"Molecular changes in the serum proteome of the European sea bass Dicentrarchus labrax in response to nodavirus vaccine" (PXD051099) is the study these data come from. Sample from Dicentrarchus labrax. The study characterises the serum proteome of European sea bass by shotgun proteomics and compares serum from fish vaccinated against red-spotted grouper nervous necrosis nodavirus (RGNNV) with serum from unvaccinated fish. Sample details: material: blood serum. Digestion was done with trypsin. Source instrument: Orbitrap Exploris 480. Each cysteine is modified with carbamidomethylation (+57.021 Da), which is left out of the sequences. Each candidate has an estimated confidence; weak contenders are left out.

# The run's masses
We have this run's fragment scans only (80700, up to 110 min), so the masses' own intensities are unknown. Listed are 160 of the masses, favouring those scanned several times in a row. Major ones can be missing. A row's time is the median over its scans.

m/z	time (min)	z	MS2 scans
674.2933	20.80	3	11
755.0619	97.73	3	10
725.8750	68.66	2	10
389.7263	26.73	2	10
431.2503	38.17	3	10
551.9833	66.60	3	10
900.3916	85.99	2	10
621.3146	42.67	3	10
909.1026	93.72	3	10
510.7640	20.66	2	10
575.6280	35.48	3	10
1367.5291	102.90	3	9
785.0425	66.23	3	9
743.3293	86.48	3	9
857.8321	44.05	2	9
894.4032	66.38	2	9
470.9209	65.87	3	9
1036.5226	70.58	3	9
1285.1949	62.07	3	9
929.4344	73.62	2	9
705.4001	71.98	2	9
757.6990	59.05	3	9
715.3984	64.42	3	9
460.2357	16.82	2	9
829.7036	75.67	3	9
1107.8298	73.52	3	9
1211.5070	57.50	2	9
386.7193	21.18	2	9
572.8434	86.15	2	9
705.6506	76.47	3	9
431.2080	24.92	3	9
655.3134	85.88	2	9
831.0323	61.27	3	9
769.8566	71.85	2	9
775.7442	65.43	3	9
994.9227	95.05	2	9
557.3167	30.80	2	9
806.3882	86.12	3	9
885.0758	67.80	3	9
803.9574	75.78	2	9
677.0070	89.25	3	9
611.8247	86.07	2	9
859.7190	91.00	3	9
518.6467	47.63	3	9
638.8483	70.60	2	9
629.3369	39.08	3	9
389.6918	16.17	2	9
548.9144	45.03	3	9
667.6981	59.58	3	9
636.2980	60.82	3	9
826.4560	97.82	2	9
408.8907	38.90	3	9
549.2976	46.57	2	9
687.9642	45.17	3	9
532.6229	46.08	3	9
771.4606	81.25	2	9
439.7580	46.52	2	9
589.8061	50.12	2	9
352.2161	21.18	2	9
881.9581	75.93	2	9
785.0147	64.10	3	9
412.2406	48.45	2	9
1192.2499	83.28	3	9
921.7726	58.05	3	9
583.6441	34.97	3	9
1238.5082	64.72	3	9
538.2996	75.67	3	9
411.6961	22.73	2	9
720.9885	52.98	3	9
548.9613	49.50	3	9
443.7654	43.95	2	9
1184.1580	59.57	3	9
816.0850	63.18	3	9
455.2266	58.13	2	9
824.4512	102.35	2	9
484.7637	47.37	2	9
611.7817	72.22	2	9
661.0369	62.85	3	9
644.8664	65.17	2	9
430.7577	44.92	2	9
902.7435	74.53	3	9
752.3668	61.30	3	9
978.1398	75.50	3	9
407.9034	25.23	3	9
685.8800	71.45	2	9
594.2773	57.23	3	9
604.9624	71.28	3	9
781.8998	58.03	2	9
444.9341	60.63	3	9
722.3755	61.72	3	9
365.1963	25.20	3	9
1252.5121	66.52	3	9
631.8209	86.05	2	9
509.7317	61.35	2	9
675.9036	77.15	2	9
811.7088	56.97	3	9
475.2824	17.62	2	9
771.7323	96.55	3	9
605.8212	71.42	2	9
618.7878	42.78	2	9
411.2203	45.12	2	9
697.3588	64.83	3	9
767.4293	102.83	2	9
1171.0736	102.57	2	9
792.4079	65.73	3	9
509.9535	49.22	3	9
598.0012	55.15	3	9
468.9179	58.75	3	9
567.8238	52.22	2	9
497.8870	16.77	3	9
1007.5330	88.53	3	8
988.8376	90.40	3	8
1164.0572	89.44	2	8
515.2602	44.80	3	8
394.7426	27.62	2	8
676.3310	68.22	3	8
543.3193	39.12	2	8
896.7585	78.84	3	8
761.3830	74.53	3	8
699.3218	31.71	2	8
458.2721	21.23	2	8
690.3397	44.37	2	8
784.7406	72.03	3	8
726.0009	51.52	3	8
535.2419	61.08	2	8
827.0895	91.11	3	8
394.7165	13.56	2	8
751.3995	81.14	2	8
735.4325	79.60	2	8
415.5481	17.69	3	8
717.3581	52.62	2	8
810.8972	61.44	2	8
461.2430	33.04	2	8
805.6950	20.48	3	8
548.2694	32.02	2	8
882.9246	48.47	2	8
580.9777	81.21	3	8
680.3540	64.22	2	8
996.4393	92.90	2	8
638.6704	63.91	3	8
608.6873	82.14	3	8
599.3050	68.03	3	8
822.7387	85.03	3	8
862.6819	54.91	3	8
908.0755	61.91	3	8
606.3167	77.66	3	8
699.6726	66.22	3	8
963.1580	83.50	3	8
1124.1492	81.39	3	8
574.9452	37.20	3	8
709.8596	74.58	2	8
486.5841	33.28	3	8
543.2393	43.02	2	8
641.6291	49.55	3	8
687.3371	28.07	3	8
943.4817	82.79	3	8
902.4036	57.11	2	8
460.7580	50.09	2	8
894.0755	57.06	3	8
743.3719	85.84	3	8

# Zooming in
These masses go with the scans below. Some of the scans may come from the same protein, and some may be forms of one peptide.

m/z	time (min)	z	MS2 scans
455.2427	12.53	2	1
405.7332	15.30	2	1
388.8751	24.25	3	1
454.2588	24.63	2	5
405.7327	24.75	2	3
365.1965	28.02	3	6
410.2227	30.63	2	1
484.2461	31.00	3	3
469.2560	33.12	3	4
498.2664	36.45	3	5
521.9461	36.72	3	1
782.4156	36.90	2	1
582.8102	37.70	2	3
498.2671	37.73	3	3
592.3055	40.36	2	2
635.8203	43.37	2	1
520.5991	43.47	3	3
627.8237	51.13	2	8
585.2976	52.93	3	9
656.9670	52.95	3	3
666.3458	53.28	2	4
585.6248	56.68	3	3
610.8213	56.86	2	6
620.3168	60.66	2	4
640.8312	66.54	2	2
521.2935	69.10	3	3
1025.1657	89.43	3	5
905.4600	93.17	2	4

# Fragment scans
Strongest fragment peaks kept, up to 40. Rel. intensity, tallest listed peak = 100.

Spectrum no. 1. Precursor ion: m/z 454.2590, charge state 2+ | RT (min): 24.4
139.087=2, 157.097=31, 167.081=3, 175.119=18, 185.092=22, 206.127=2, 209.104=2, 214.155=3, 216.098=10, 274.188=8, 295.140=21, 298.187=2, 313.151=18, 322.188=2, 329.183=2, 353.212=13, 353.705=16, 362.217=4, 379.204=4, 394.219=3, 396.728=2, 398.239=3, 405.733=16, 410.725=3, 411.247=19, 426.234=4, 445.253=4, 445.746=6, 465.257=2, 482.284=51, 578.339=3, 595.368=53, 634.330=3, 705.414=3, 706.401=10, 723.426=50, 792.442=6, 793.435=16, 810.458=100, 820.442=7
Best candidate: PSQLAHVR, almost certain, 99%
Marked peaks: y1 175.119, y2 274.188, y3 411.247, y4 482.284, y5 595.368, y5^2 298.187, y6 723.426, y6^2 362.217, y7 810.458, y7^2 405.733, b2 185.092, b3 313.151, b4 426.234, b6 634.330, y3-17 394.219, y4-17 465.257, y5-17 578.339, y6-17 706.401, y6-17^2 353.705, y7-18 792.442, y7-17 793.435, y7-18^2 396.728, b2-18 167.081, b3-18 295.140, a2 157.097, a4 398.239, prec-18^2 445.253, prec-17^2 445.746, internal AH 209.104, internal SQ 216.098, internal LAH 322.188, internal SQL 329.183

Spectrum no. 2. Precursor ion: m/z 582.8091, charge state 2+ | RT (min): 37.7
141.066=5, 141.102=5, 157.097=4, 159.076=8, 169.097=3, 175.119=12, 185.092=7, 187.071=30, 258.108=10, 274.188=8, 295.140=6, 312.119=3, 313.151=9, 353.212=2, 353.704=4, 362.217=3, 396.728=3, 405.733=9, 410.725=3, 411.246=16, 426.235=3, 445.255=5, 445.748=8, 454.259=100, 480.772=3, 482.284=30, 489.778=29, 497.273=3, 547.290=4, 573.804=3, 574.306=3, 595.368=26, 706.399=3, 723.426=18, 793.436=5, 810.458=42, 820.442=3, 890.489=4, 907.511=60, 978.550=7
Compared with scan 1, this peptide measures about 257.10 Da heavier. Shared peaks include scan 1's y2, y3, y4, y5, y6, y6^2, y7 and y7^2.
Best candidate: ADAPSQLAHVR, almost certain, 99%
Marked peaks: y1 175.119, y2 274.188, y3 411.246, y4 482.284, y5 595.368, y6 723.426, y6^2 362.217, y7 810.458, y7^2 405.733, y8 907.511, y8^2 454.259, y9 978.550, y9^2 489.778, y10^2 547.290, b2 187.071, b3 258.108, y6-17 706.399, y6-17^2 353.704, y7-17 793.436, y7-18^2 396.728, y8-17 890.489, y8-18^2 445.255, y8-17^2 445.748, y9-18^2 480.772, a2 159.076, prec-18^2 573.804, internal AP-28 141.102, internal PS-28 157.097, internal AP 169.097, internal PS 185.092, internal PSQ-18 295.140, internal PSQ 313.151, internal PSQL 426.235, internal PSQLA 497.273, prec-18^2+i 574.306

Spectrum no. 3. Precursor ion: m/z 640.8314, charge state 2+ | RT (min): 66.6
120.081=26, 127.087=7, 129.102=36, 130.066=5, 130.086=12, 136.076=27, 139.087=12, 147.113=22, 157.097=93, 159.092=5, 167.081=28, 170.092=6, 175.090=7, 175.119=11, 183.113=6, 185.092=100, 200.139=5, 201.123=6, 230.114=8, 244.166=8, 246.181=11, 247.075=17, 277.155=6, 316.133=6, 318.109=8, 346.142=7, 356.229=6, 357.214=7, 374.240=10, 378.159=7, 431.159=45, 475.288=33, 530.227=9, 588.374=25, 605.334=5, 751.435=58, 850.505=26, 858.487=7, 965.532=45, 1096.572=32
Best candidate: [Acetyl]-AAMDVYLTQVK, highly likely, 90%
Marked peaks: y1 147.113, y2 246.181, y3 374.240, y4 475.288, y5 588.374, y6 751.435, y7 850.505, y8 965.532, y9 1096.572, b2 185.092, b3 316.133, b4 431.159, b5 530.227, y1-18 129.102, y1-17 130.086, y3-18 356.229, y3-17 357.214, b2-18 167.081, a2 157.097, internal TQ 230.114, internal MD 247.075, internal YL 277.155, internal AMD 318.109, internal MDV 346.142, imm Y 136.076

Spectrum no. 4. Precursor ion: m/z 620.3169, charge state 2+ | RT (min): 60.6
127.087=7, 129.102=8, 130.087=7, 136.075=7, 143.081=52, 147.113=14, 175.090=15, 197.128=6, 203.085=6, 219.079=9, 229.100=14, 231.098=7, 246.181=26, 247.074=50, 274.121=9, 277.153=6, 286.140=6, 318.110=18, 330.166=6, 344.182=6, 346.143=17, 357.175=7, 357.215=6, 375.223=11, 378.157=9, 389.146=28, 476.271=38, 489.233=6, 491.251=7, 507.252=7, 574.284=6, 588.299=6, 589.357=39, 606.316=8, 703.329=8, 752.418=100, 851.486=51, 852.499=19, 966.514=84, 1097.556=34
Best candidate: AAMDVYLTQ[Deamidated]VK, almost certain, 99%
Marked peaks: y1 147.113, y2 246.181, y3 375.223, y4 476.271, y5 589.357, y6 752.418, y7 851.486, y8 966.514, y9 1097.556, b2 143.081, b3 274.121, b4 389.146, y1-18 129.102, y1-17 130.087, y3-18 357.215, internal AM-28 175.090, internal AM 203.085, internal MD-28 219.079, internal TQ[Deamidated] 231.098, internal MD 247.074, internal YL 277.153, internal AMD 318.110, internal TQ[Deamidated]V 330.166, internal LTQ[Deamidated] 344.182, internal MDV 346.143, internal DVYL 491.251, imm Y 136.075

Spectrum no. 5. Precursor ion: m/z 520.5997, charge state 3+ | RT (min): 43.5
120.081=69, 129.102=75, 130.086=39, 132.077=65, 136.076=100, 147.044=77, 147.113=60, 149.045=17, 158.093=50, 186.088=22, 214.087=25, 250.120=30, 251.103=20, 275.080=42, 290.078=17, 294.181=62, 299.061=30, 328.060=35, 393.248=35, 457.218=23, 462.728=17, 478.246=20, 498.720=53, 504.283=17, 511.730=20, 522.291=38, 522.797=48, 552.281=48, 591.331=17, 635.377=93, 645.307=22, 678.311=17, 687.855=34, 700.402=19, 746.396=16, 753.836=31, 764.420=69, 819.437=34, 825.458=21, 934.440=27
Best candidate: NAGGTDPKEVLTAMR, highly likely, 90%
Marked peaks: y4 478.246, y5 591.331, y7 819.437, y9^2 522.797, y13^2 687.855, b2 186.088, a2 158.093
Apparently also in the isolation window: NCEIEVFK, charge 2, m/z 519.75; its peaks: y1 147.113, b2 275.080, y2 294.181, y3 393.248, y4 522.291, y5 635.377, y6 764.420

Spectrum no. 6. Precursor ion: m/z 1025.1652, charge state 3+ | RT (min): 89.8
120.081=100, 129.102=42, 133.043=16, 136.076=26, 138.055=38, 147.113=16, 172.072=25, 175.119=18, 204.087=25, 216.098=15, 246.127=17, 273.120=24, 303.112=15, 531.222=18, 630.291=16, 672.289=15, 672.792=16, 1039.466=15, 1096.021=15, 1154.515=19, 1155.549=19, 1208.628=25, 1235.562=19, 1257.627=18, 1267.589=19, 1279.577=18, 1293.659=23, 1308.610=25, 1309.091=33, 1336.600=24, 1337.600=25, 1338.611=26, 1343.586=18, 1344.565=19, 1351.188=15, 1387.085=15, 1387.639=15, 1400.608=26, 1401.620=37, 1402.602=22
Best candidate: AAMDVYLTQVKDSANKALDQLDDTEYR, highly likely, 90%
Marked peaks: y1 175.119, y8 1039.466, y9 1154.515, y10 1267.589, y11 1338.611, y20^2 1155.549, y22^2 1293.659, y19-18^2 1096.021, a3 246.127, internal SAN 273.120, imm Y 136.076

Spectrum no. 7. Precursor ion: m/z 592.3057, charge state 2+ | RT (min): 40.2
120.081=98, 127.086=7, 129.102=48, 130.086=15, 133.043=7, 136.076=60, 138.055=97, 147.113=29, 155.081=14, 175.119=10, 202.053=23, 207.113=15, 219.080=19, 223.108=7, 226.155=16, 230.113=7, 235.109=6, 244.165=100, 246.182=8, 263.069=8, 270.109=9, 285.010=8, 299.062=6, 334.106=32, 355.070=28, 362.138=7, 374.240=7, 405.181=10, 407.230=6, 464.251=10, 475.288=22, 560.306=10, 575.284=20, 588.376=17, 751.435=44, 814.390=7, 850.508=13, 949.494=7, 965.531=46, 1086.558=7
Compared with scan 3, this peptide measures about 97.05 Da lighter. The peaks in common include scan 3's y1, y2, y3, y4, y5, y6, y7 and y8. Moved by the same mass: scan 3's b3 to 219.080 (b2 here), b4 to 334.106 (b3 here).
Best candidate: AM[Oxidation]DVYLTQVK, almost certain, 99%
Marked peaks: y1 147.113, y2 246.182, y3 374.240, y4 475.288, y5 588.376, y6 751.435, y7 850.508, y8 965.531, b2 219.080, b3 334.106, y1-18 129.102, y1-17 130.086, b2-64 155.081, b3-64 270.109, prec-64^2 560.306, internal M[Oxidation]DV 362.138, imm Y 136.076

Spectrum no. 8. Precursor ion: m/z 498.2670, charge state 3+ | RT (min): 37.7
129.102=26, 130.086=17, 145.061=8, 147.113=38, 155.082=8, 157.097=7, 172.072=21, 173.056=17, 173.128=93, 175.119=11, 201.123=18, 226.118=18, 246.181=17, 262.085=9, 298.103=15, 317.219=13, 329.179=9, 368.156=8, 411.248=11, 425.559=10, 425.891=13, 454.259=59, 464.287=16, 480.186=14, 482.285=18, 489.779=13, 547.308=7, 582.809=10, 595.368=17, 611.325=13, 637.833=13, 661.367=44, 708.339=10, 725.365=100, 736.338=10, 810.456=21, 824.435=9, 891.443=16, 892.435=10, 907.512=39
Compared with scan 2, this peptide measures about 328.18 Da heavier. Recurring here: that scan's y1, y3, y4, y5, y7, y8, y8^2 and y9^2.
Best candidate: SLQADAPSQLAHVR, almost certain, 99%
Marked peaks: y1 175.119, y3 411.248, y4 482.285, y5 595.368, y7 810.456, y8 907.512, y8^2 454.259, y9^2 489.779, y11^2 582.809, b2 201.123, b3 329.179, y12-18^2 637.833, a2 173.128

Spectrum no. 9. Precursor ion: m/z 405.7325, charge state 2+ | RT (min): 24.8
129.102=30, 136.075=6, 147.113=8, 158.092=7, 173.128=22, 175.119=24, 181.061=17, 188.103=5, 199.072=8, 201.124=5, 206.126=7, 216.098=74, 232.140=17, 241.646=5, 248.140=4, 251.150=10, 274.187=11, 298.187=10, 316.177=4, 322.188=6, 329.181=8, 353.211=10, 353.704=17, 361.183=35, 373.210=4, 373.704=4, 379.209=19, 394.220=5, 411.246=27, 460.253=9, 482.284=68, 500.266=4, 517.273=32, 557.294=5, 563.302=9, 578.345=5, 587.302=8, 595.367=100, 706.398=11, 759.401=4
Against scan 1, this peptide measures about 97.05 Da lighter. The peaks in common include scan 1's y1, y2, y3, y4, y5 and y5^2. Shifted by that mass: that scan's b3 to 216.098 (b2 here), b4 to 329.181 (b3 here).
Best candidate: SQLAHVR, almost certain, 99%
Marked peaks: y1 175.119, y2 274.187, y3 411.246, y4 482.284, y4^2 241.646, y5 595.367, y5^2 298.187, b2 216.098, b3 329.181, y1-17 158.092, y3-17 394.220, y5-17 578.345, y6-17 706.398, y6-17^2 353.704, b2-17 199.072, a2 188.103, internal LAH 322.188

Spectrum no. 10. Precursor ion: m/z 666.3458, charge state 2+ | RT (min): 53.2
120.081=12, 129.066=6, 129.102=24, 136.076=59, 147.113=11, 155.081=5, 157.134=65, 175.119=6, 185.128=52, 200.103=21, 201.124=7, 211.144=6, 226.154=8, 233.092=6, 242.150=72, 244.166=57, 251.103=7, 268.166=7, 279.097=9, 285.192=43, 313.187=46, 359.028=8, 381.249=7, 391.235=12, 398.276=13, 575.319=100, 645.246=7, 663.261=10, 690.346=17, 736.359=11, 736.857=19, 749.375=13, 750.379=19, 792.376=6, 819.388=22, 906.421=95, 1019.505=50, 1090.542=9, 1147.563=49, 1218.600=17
Best candidate: LAGALSEDPSFPK, almost certain, 99%
Marked peaks: y1 147.113, y2 244.166, y3 391.235, y5 575.319, y6 690.346, y7 819.388, y8 906.421, y9 1019.505, y10 1090.542, y11 1147.563, y12 1218.600, b2 185.128, b3 242.150, b4 313.187, y1-18 129.102, y2-18 226.154, a2 157.134, a4 285.192, internal AG 129.066, internal AGA 200.103, internal LS 201.124, imm F 120.081

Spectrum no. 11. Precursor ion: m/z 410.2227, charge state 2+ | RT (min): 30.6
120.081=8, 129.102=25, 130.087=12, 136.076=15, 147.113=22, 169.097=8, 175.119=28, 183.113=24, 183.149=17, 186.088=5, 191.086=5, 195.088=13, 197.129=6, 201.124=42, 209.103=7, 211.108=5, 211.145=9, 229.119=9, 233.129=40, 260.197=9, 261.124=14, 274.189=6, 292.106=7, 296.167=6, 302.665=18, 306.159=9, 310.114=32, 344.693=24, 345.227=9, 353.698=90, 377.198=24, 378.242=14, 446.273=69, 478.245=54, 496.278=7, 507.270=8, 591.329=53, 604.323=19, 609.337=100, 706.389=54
Best candidate: EVLTAMR, almost certain, 99%
Marked peaks: y1 175.119, y2 306.159, y3 377.198, y4 478.245, y5 591.329, y5^2 296.167, b2 229.119, b2-18 211.108, b5-18 496.278, a2 201.124

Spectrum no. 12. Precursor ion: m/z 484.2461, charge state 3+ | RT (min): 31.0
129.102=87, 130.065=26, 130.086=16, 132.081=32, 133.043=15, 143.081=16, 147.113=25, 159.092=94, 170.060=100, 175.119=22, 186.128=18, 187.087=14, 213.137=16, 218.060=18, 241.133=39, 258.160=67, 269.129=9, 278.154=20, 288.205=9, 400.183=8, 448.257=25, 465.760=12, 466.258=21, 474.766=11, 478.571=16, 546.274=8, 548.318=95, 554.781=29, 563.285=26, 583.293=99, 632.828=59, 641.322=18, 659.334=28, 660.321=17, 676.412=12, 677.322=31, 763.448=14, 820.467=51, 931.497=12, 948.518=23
Best candidate: WVGCQGSKPYLR, almost certain, 99%
Marked peaks: y1 175.119, y2 288.205, y4 548.318, y5 676.412, y6 763.448, y7 820.467, y8 948.518, y8^2 474.766, y9^2 554.781, y10^2 583.293, y11^2 632.828, y8-17 931.497, y8-18^2 465.760, y8-17^2 466.258, y9-17^2 546.274, a2 258.160, prec-17^3 478.571, internal GC 218.060, imm C(cam) 133.043, imm W 159.092

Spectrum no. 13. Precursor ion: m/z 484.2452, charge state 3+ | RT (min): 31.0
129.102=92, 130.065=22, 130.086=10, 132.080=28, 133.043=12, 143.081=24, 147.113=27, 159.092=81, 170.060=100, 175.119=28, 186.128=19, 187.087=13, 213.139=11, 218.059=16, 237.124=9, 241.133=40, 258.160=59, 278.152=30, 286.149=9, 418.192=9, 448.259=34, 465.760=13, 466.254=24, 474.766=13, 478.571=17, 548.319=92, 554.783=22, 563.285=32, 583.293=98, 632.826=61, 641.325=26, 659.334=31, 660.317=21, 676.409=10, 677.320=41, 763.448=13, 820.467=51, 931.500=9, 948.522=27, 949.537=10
The same precursor as scan 12 and at about the same time. Recurring here: scan 12's y5, y6, y7, y8, y8^2, y9^2, y10^2 and y11^2.
Best candidate: WVGCQGSKPYLR, almost certain, 99%
Marked peaks: y1 175.119, y4 548.319, y5 676.409, y6 763.448, y7 820.467, y8 948.522, y8^2 474.766, y9^2 554.783, y10^2 583.293, y11^2 632.826, y8-17 931.500, y8-18^2 465.760, y8-17^2 466.254, a2 258.160, prec-17^3 478.571, internal GC 218.059, imm C(cam) 133.043, imm W 159.092

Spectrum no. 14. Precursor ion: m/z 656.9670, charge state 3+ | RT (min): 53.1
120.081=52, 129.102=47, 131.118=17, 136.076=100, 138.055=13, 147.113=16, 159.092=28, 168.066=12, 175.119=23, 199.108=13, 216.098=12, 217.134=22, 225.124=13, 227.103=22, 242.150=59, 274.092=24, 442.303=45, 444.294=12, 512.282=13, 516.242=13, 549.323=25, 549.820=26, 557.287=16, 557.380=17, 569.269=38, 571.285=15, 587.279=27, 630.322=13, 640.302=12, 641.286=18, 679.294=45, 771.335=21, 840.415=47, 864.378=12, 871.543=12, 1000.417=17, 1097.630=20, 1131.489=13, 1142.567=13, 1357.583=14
Best candidate: IQWPSPEMCPACHTVR, highly likely, 90%
Marked peaks: y1 175.119, y7 840.415, y9 1131.489, y11 1357.583, y11^2 679.294, y13^2 771.335, y14^2 864.378, b2 242.150, b2-17 225.124, imm W 159.092

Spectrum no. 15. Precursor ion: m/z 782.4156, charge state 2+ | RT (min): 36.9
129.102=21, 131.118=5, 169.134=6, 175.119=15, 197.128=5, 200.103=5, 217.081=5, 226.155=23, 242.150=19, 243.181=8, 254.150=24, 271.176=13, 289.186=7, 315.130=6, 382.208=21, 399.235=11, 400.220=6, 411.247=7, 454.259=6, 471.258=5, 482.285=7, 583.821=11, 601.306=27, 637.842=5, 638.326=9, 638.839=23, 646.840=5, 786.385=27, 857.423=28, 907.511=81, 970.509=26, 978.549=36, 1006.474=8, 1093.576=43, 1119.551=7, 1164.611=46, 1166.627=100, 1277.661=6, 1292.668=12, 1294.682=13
Compared with scan 8, the neutral mass is about 71.04 Da heavier. Recurring here: scan 8's y1, y3, y4, y8 and y8^2. Moved by the same mass: that scan's b3 to 400.220 (b4 here).
Best candidate: ASLQADAPSQLAHVR, almost certain, 99%
Marked peaks: y1 175.119, y3 411.247, y4 482.285, y8 907.511, y8^2 454.259, y9 978.549, y10 1093.576, y11 1164.611, y12 1292.668, y12^2 646.840, b4 400.220, b5 471.258, y12-17^2 638.326, b3-18 254.150, b4-18 382.208, internal QA 200.103, internal LQ 242.150, internal QAD 315.130

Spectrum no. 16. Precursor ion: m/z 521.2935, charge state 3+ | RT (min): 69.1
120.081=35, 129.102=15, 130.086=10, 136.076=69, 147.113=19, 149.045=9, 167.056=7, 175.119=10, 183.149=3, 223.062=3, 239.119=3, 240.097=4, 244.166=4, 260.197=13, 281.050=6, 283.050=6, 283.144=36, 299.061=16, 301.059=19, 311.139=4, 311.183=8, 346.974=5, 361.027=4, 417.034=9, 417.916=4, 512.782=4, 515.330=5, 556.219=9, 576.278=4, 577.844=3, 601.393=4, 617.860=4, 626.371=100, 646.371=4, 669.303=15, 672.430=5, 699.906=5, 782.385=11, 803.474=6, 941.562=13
Best candidate: YFPGRPVVMNLLR, almost certain, 99%
Marked peaks: y1 175.119, y4 515.330, y5 646.371, y8 941.562, y10^2 577.844, y11^2 626.371, y11^3 417.916, y12^2 699.906, b2 311.139, y11-17^2 617.860, a2 283.144, internal PGR 311.183, imm F 120.081, imm Y 136.076

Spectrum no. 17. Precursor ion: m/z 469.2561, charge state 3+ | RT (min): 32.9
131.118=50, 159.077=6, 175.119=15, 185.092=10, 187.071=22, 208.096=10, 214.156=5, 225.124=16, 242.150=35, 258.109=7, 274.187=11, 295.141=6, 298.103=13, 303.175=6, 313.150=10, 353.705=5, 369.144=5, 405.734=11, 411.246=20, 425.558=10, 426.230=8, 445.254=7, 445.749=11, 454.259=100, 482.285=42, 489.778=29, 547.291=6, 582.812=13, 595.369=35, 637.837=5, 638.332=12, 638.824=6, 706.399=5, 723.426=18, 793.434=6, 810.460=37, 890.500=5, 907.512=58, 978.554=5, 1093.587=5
Compared with scan 8, this peptide measures about 87.03 Da lighter. Shared peaks include scan 8's y3, y4, y5, y7, y8, y8^2, y9^2 and y11^2. Moved by the same mass: that scan's b3 to 242.150 (b2 here).
Best candidate: LQADAPSQLAHVR, almost certain, 99%
Marked peaks: y1 175.119, y2 274.187, y3 411.246, y4 482.285, y5 595.369, y6 723.426, y7 810.460, y7^2 405.734, y8 907.512, y8^2 454.259, y9 978.554, y9^2 489.778, y10^2 547.291, y11^2 582.812, b2 242.150, y6-17 706.399, y6-17^2 353.705, y7-17 793.434, y8-18^2 445.254, y8-17^2 445.749, y12-18^2 637.837, y12-17^2 638.332, b2-17 225.124, a2 214.156, internal AD-28 159.077, internal PS 185.092, internal AD 187.071, internal ADA 258.109, internal PSQ-18 295.141, internal PSQ 313.150

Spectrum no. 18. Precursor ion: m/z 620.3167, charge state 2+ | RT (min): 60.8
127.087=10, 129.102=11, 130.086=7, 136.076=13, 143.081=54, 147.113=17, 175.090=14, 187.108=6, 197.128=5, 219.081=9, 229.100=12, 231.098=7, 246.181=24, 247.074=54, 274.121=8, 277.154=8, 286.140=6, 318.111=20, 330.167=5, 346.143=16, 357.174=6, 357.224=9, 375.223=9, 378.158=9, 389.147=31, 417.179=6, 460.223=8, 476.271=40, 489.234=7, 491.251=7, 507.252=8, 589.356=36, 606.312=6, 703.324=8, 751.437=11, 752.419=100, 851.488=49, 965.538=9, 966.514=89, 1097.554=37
The same precursor as scan 4 and at about the same time. Recurring here: that scan's y2, y3, y4, y5, y6, y7, y8 and y9.
Best candidate: AAMDVYLTQ[Deamidated]VK, almost certain, 99%
Marked peaks: y1 147.113, y2 246.181, y3 375.223, y4 476.271, y5 589.356, y6 752.419, y7 851.488, y8 966.514, y9 1097.554, b2 143.081, b3 274.121, b4 389.147, y1-18 129.102, y1-17 130.086, internal MD-28 219.081, internal TQ[Deamidated] 231.098, internal MD 247.074, internal YL 277.154, internal AMD 318.111, internal TQ[Deamidated]V 330.167, internal MDV 346.143, internal AMDV 417.179, internal DVYL 491.251, imm Y 136.076

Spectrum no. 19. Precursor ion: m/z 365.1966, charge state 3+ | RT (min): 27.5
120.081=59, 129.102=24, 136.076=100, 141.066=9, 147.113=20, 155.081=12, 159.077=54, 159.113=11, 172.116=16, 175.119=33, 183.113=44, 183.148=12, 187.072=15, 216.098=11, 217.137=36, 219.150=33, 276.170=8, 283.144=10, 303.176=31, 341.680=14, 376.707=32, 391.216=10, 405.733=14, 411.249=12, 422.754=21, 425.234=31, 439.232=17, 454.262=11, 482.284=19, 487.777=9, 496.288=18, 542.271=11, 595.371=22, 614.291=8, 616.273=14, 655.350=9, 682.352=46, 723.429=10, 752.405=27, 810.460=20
Compared with scan 2, the neutral mass is about 71.04 Da lighter. Shared peaks include that scan's y1, y3, y4, y5, y6, y7, y7^2 and y8^2. Shifted by that mass: that scan's b3 to 187.072 (b2 here).
Best candidate: DAPSQLAHVR, almost certain, 99%
Marked peaks: y1 175.119, y3 411.249, y4 482.284, y5 595.371, y6 723.429, y7 810.460, y7^2 405.733, y8^2 454.262, y8^3 303.176, b2 187.072, a2 159.077

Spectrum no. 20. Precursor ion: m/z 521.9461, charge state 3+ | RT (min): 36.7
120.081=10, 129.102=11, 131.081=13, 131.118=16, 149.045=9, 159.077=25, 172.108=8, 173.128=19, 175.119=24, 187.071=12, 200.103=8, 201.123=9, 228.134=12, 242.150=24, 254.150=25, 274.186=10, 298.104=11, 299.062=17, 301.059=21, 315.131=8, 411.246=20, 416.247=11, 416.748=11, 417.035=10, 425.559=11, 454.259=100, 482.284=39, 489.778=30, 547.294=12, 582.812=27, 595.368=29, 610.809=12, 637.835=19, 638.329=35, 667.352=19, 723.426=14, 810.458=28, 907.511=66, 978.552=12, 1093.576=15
The same neutral mass as scan 15, in a different charge state and at about the same time. Recurring here: that scan's y1, y3, y4, y8, y8^2, y9 and y10.
Best candidate: ASLQADAPSQLAHVR, almost certain, 99%
Marked peaks: y1 175.119, y2 274.186, y3 411.246, y4 482.284, y5 595.368, y6 723.426, y7 810.458, y8 907.511, y8^2 454.259, y9 978.552, y9^2 489.778, y10 1093.576, y10^2 547.294, y11^2 582.812, b2 159.077, y12-18^2 637.835, y12-17^2 638.329, b3-18 254.150, a2 131.081, internal QA-28 172.108, internal SL-28 173.128, internal AD 187.071, internal QA 200.103, internal SL 201.123, internal LQ 242.150, internal QAD 315.131

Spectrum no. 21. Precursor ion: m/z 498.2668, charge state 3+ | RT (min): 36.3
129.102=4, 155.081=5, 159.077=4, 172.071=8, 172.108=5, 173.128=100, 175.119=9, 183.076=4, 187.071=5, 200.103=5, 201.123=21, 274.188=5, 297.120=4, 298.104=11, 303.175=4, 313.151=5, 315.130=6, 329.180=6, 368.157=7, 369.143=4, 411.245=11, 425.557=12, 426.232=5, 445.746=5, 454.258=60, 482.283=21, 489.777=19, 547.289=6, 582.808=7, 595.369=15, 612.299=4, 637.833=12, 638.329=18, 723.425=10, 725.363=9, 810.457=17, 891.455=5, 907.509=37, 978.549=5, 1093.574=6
Same precursor as scan 8. The peaks in common include that scan's y3, y4, y5, y7, y8, y8^2, y9^2 and y11^2.
Best candidate: SLQADAPSQLAHVR, almost certain, 99%
Marked peaks: y1 175.119, y2 274.188, y3 411.245, y4 482.283, y5 595.369, y6 723.425, y7 810.457, y8 907.509, y8^2 454.258, y9 978.549, y9^2 489.777, y10 1093.574, y10^2 547.289, y11^2 582.808, b2 201.123, b3 329.180, y8-17^2 445.746, y12-18^2 637.833, y12-17^2 638.329, a2 173.128, internal AD-28 159.077, internal QA-28 172.108, internal AD 187.071, internal QA 200.103, internal PSQ 313.151, internal QAD 315.130, internal PSQL 426.232

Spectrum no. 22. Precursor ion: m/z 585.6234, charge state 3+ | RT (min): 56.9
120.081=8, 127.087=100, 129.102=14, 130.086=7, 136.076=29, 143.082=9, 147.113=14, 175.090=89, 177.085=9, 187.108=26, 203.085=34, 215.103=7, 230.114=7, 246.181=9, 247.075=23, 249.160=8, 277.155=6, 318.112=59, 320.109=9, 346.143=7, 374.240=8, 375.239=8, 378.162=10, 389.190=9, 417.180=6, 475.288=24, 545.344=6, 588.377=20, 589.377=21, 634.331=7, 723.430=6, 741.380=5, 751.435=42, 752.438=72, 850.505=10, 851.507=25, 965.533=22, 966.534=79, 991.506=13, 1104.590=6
Compared with scan 4, this peptide measures about 515.23 Da heavier. Recurring here: that scan's b2 and y1. Moved by the same mass: that scan's y4 to 991.506 (y9 here), y5 to 1104.590 (y10 here).
Best candidate: AAMDVYLTQVKDSAN[Deamidated]K, about even, 60%; AAMDVYLTQ[Deamidated]VKDSANK, less likely, 25%
The site of the modification is ambiguous.
Marked peaks for the first candidate: y1 147.113, y9 991.506, y10 1104.590, y11^2 634.331, y13^2 741.380, b2 143.082, y1-18 129.102, y1-17 130.086, imm Y 136.076

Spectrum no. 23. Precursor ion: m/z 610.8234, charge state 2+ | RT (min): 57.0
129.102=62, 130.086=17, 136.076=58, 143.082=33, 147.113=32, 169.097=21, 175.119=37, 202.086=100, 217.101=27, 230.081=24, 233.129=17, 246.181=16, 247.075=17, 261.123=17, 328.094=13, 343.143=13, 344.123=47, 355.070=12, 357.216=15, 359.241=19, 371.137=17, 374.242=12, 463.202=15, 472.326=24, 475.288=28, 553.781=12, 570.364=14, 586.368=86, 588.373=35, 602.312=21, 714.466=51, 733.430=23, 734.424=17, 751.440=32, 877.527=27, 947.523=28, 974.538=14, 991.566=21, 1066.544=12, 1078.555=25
Relative to scan 18, this peptide measures about 18.99 Da lighter. The peaks in common include scan 18's b2, y1 and y2. Moved by the same mass: that scan's y8 to 947.523, y9 to 1078.555.
Best candidate: AAMD[Dehydrated]VYLTQVK, highly likely, 90%
Marked peaks: y1 147.113, y2 246.181, y3 374.242, y4 475.288, y5 588.373, y6 751.440, y8 947.523, y9 1078.555, b2 143.082, b4 371.137, y1-18 129.102, y1-17 130.086, y3-17 357.216, y5-18 570.364, y6-18 733.430, a4 343.143, prec-17^2 602.312, imm Y 136.076

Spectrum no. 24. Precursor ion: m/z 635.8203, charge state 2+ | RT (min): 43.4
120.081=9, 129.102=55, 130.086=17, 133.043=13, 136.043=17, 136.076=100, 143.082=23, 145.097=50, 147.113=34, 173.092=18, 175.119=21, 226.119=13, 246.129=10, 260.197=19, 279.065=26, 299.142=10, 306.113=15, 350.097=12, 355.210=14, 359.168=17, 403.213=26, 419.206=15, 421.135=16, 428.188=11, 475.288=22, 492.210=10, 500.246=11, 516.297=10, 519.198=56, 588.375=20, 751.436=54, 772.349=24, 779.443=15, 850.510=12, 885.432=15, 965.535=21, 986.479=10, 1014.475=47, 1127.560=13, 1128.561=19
Compared with scan 3, this peptide measures about 10.02 Da lighter. Recurring here: scan 3's y1, y4, y5, y6, y7 and y8. Shifted by that mass: that scan's b3 to 306.113, b4 to 421.135.
Best candidate: AAM[Dioxidation]DVYLTQVK, highly likely, 90%
Marked peaks: y1 147.113, y4 475.288, y5 588.375, y6 751.436, y7 850.510, y8 965.535, y9 1128.561, b2 143.082, b3 306.113, b4 421.135, y1-18 129.102, y1-17 130.086, imm Y 136.076

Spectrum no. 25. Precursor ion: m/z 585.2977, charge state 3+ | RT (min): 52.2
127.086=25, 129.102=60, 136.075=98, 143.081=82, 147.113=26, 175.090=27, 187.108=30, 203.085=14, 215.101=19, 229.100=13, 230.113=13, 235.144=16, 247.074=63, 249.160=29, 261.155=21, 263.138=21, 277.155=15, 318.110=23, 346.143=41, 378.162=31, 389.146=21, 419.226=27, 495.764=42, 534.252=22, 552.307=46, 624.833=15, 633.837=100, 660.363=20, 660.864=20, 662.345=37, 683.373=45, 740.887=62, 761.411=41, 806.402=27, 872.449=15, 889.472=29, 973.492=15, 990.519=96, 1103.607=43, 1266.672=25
Compared with scan 4, the neutral mass is about 514.25 Da heavier. Shared peaks include that scan's b2, b4 and y1. Shifted by that mass: scan 4's y3 to 889.472 (y8 here), y4 to 990.519 (y9 here), y5 to 1103.607 (y10 here), y6 to 1266.672 (y11 here).
Best candidate: AAMDVYLTQVKDSANK, almost certain, 99%
Marked peaks: y1 147.113, y2 261.155, y4 419.226, y5 534.252, y6 662.345, y7 761.411, y8 889.472, y9 990.519, y9^2 495.764, y10 1103.607, y10^2 552.307, y11 1266.672, y11^2 633.837, y12^2 683.373, y13^2 740.887, y14^2 806.402, b2 143.081, b4 389.146, y1-18 129.102, y8-17 872.449, y9-17 973.492, y11-18^2 624.833, internal AM-28 175.090, internal DV-28 187.108, internal AM 203.085, internal DV 215.101, internal TQ 230.113, internal VY-28 235.144, internal MD 247.074, internal YL-28 249.160, internal VY 263.138, internal YL 277.155, internal AMD 318.110, internal MDV 346.143, imm Y 136.075

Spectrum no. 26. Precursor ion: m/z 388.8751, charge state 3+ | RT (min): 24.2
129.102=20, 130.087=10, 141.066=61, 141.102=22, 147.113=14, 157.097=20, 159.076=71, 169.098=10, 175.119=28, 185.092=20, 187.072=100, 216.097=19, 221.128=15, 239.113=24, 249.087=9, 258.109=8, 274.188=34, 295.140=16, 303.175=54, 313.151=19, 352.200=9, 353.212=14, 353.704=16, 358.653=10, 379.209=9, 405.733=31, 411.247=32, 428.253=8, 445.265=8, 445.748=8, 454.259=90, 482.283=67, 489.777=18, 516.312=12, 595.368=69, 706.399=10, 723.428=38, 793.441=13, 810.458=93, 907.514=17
The same neutral mass as scan 2, in a different charge state, but 13 min earlier. Recurring here: scan 2's y4, y5, y6, y7, y7^2, y8, y8^2 and y9^2.
Best candidate: ADAPSQLAHVR, almost certain, 99%
Marked peaks: y1 175.119, y2 274.188, y3 411.247, y4 482.283, y5 595.368, y6 723.428, y7 810.458, y7^2 405.733, y8 907.514, y8^2 454.259, y8^3 303.175, y9^2 489.777, b2 187.072, b3 258.109, y6-17 706.399, y6-17^2 353.704, y8-17^2 445.748, a2 159.076, internal AP-28 141.102, internal PS-28 157.097, internal AP 169.098, internal PS 185.092, internal SQ 216.097, internal PSQ-18 295.140, internal PSQ 313.151

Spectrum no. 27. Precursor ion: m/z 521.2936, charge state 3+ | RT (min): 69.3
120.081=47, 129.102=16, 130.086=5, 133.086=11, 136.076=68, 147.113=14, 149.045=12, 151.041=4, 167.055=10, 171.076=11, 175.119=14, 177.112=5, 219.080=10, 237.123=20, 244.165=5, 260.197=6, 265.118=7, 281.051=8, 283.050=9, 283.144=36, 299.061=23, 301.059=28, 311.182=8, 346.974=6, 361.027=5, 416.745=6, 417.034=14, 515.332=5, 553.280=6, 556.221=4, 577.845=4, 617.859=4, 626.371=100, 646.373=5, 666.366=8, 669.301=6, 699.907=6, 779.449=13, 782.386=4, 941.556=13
The same precursor as scan 16 and at about the same time. Recurring here: scan 16's y1, y4, y5, y8, y10^2, y11^2 and y12^2.
Best candidate: YFPGRPVVMNLLR, almost certain, 99%
Marked peaks: y1 175.119, y4 515.332, y5 646.373, y8 941.556, y10^2 577.845, y11^2 626.371, y12^2 699.907, y11-17^2 617.859, a2 283.144, internal PGR 311.182, imm F 120.081, imm Y 136.076

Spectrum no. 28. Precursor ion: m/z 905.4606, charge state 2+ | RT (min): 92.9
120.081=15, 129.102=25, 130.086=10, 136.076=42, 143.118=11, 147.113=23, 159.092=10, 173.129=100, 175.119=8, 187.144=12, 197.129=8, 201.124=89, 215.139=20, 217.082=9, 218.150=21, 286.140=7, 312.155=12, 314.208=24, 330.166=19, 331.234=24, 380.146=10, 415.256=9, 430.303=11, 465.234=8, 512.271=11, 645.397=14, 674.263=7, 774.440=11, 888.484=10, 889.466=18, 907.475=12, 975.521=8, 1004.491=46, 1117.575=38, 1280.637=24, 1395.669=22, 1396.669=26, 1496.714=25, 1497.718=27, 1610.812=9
Best candidate: SILTDYLDDESQVLAK, almost certain, 99%
Marked peaks: y1 147.113, y2 218.150, y3 331.234, y4 430.303, y6 645.397, y7 774.440, y8 889.466, y9 1004.491, y10 1117.575, y11 1280.637, y12 1395.669, y13 1496.714, b2 201.124, b3 314.208, b4 415.256, y1-18 129.102, y1-17 130.086, b5-18 512.271, a2 173.129, internal LT-28 187.144, internal LT-18 197.129, internal LT 215.139, internal TD 217.082, internal LTD-18 312.155, internal LTD 330.166, internal TDY 380.146, imm Y 136.076, y12+i 1396.669, y13+i 1497.718

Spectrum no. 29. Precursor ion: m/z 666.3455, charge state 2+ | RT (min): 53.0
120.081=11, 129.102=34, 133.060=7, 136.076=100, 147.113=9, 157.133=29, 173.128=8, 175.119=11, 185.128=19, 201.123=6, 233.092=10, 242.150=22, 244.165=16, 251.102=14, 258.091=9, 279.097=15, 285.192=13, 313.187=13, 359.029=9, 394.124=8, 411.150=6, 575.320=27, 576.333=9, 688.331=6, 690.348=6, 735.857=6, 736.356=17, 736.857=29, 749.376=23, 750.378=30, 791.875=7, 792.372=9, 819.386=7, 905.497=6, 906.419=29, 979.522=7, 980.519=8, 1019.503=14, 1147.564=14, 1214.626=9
Same precursor as scan 10 and at about the same time. Shared peaks include scan 10's y1, y2, y5, y6, y7, y8, y9 and y11.
Best candidate: LAGALSEDPSFPK, almost certain, 99%
Marked peaks: y1 147.113, y2 244.165, y5 575.320, y6 690.348, y7 819.386, y8 906.419, y9 1019.503, y11 1147.564, b2 185.128, b3 242.150, b4 313.187, y1-18 129.102, a2 157.133, a4 285.192, imm F 120.081

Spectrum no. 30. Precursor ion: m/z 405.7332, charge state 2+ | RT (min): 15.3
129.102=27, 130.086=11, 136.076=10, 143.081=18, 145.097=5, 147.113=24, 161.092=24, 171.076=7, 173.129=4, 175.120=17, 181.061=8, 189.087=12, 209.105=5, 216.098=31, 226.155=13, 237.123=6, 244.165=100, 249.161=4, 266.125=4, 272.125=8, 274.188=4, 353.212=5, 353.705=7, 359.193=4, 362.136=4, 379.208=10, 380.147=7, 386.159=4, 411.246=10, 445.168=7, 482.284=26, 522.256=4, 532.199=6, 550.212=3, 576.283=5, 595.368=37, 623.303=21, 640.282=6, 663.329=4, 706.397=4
The same precursor as scan 9, but 9 min earlier. The peaks in common include scan 9's b2, y1, y2, y3, y4 and y5.
Best candidate: SQLAHVR, almost certain, 99%
Marked peaks: y1 175.120, y2 274.188, y3 411.246, y4 482.284, y5 595.368, b2 216.098, y6-17 706.397, y6-17^2 353.705

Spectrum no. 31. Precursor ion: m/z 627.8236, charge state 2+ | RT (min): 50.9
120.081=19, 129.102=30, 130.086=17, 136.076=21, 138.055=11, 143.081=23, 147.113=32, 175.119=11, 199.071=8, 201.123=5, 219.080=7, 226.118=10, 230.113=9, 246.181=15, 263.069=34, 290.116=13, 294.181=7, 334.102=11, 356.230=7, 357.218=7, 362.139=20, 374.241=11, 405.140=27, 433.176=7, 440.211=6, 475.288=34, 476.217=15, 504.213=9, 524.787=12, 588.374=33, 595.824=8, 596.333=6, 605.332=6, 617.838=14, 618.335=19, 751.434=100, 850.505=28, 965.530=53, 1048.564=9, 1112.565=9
Relative to scan 7, this peptide measures about 71.04 Da heavier. Recurring here: that scan's y1, y2, y3, y4, y5, y6, y7 and y8. Shifted by that mass: that scan's b2 to 290.116 (b3 here), b3 to 405.140 (b4 here).
Best candidate: AAM[Oxidation]DVYLTQVK, almost certain, 99%
Marked peaks: y1 147.113, y2 246.181, y3 374.241, y4 475.288, y5 588.374, y6 751.434, y7 850.505, y8 965.530, y9 1112.565, b2 143.081, b3 290.116, b4 405.140, b5 504.213, y1-18 129.102, y1-17 130.086, y3-18 356.230, y9-64 1048.564, b3-64 226.118, b5-64 440.211, a5 476.217, prec-64^2 595.824, internal AM[Oxidation] 219.080, internal TQ 230.113, internal M[Oxidation]D 263.069, internal M[Oxidation]DV 362.139, internal AM[Oxidation]DV 433.176, imm Y 136.076

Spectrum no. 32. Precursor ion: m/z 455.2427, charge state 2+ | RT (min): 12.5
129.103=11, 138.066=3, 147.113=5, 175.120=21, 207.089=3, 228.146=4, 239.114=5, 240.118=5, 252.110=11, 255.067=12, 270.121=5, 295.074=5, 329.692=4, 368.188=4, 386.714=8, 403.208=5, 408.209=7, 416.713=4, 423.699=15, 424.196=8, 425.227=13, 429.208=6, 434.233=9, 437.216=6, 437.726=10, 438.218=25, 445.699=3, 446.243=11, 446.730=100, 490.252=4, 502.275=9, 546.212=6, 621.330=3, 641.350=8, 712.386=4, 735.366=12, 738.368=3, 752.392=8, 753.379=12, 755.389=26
Best candidate: HNRVNNR, almost certain, 99%
Marked peaks: y1 175.120, y3 403.208, y4 502.275, y5^2 329.692, y6^2 386.714, b2 252.110, b3 408.209, b5 621.330, b6 735.366, b6^2 368.188, y5-17 641.350, y6-17 755.389, b4-17 490.252, prec-18^2 446.243, prec-17^2 446.730

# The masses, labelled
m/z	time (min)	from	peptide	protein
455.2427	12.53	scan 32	HNRVNNR	qsox1
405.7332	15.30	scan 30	SQLAHVR	Apolipoprotein A-I (A0A8P4GDQ8)
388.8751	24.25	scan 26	ADAPSQLAHVR	Apolipoprotein A-I (A0A8P4GDQ8)
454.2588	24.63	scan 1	PSQLAHVR	Apolipoprotein A-I (A0A8P4GDQ8)
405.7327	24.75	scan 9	SQLAHVR	Apolipoprotein A-I (A0A8P4GDQ8)
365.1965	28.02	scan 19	DAPSQLAHVR	Apolipoprotein A-I (A0A8P4GDQ8)
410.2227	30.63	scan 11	EVLTAMR	qsox1
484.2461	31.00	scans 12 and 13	WVGCQGSKPYLR	qsox1
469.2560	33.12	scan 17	LQADAPSQLAHVR	Apolipoprotein A-I (A0A8P4GDQ8)
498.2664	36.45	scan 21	SLQADAPSQLAHVR	Apolipoprotein A-I (A0A8P4GDQ8)
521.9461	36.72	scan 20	ASLQADAPSQLAHVR	Apolipoprotein A-I (A0A8P4GDQ8)
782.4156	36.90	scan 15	ASLQADAPSQLAHVR	Apolipoprotein A-I (A0A8P4GDQ8)
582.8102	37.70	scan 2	ADAPSQLAHVR	Apolipoprotein A-I (A0A8P4GDQ8)
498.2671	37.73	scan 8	SLQADAPSQLAHVR	Apolipoprotein A-I (A0A8P4GDQ8)
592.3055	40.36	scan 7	AM[Oxidation]DVYLTQVK	Apolipoprotein A-I (A0A8P4GDQ8)
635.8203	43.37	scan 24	AAM[Dioxidation]DVYLTQVK	Apolipoprotein A-I (A0A8P4GDQ8)
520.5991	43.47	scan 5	NAGGTDPKEVLTAMR	qsox1
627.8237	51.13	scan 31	AAM[Oxidation]DVYLTQVK	Apolipoprotein A-I (A0A8P4GDQ8)
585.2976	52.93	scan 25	AAMDVYLTQVKDSANK	Apolipoprotein A-I (A0A8P4GDQ8)
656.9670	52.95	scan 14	IQWPSPEMCPACHTVR	qsox1
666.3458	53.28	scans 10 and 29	LAGALSEDPSFPK	qsox1
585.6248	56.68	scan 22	AAMDVYLTQVKDSAN[Deamidated]K (site uncertain)	Apolipoprotein A-I (A0A8P4GDQ8)
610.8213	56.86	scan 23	AAMD[Dehydrated]VYLTQVK	Apolipoprotein A-I (A0A8P4GDQ8)
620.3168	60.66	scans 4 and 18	AAMDVYLTQ[Deamidated]VK	Apolipoprotein A-I (A0A8P4GDQ8)
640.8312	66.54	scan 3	[Acetyl]-AAMDVYLTQVK	Apolipoprotein A-I (A0A8P4GDQ8)
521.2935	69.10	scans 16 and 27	YFPGRPVVMNLLR	qsox1
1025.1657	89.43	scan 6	AAMDVYLTQVKDSANKALDQLDDTEYR	Apolipoprotein A-I (A0A8P4GDQ8)
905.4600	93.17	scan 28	SILTDYLDDESQVLAK	qsox1

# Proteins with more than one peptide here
- Scans 1, 2, 3, 4, 6, 7, 8, 9, 15, 17, 18, 19, 20, 21, 22, 23, 24, 25, 26, 30 and 31: 11 peptides of Apolipoprotein A-I (LOC127362115, A0A8P4GDQ8). These scans cover residues 19-60 of its 263 residues.
- Scans 5, 10, 11, 12, 13, 14, 16, 27, 28, 29 and 32: 8 peptides of Sulfhydryl oxidase (qsox1, A0A8C4HSY1). These scans cover residues 350-362, 402-413, 432-446, 487-522 and 546-561 of its 816 residues.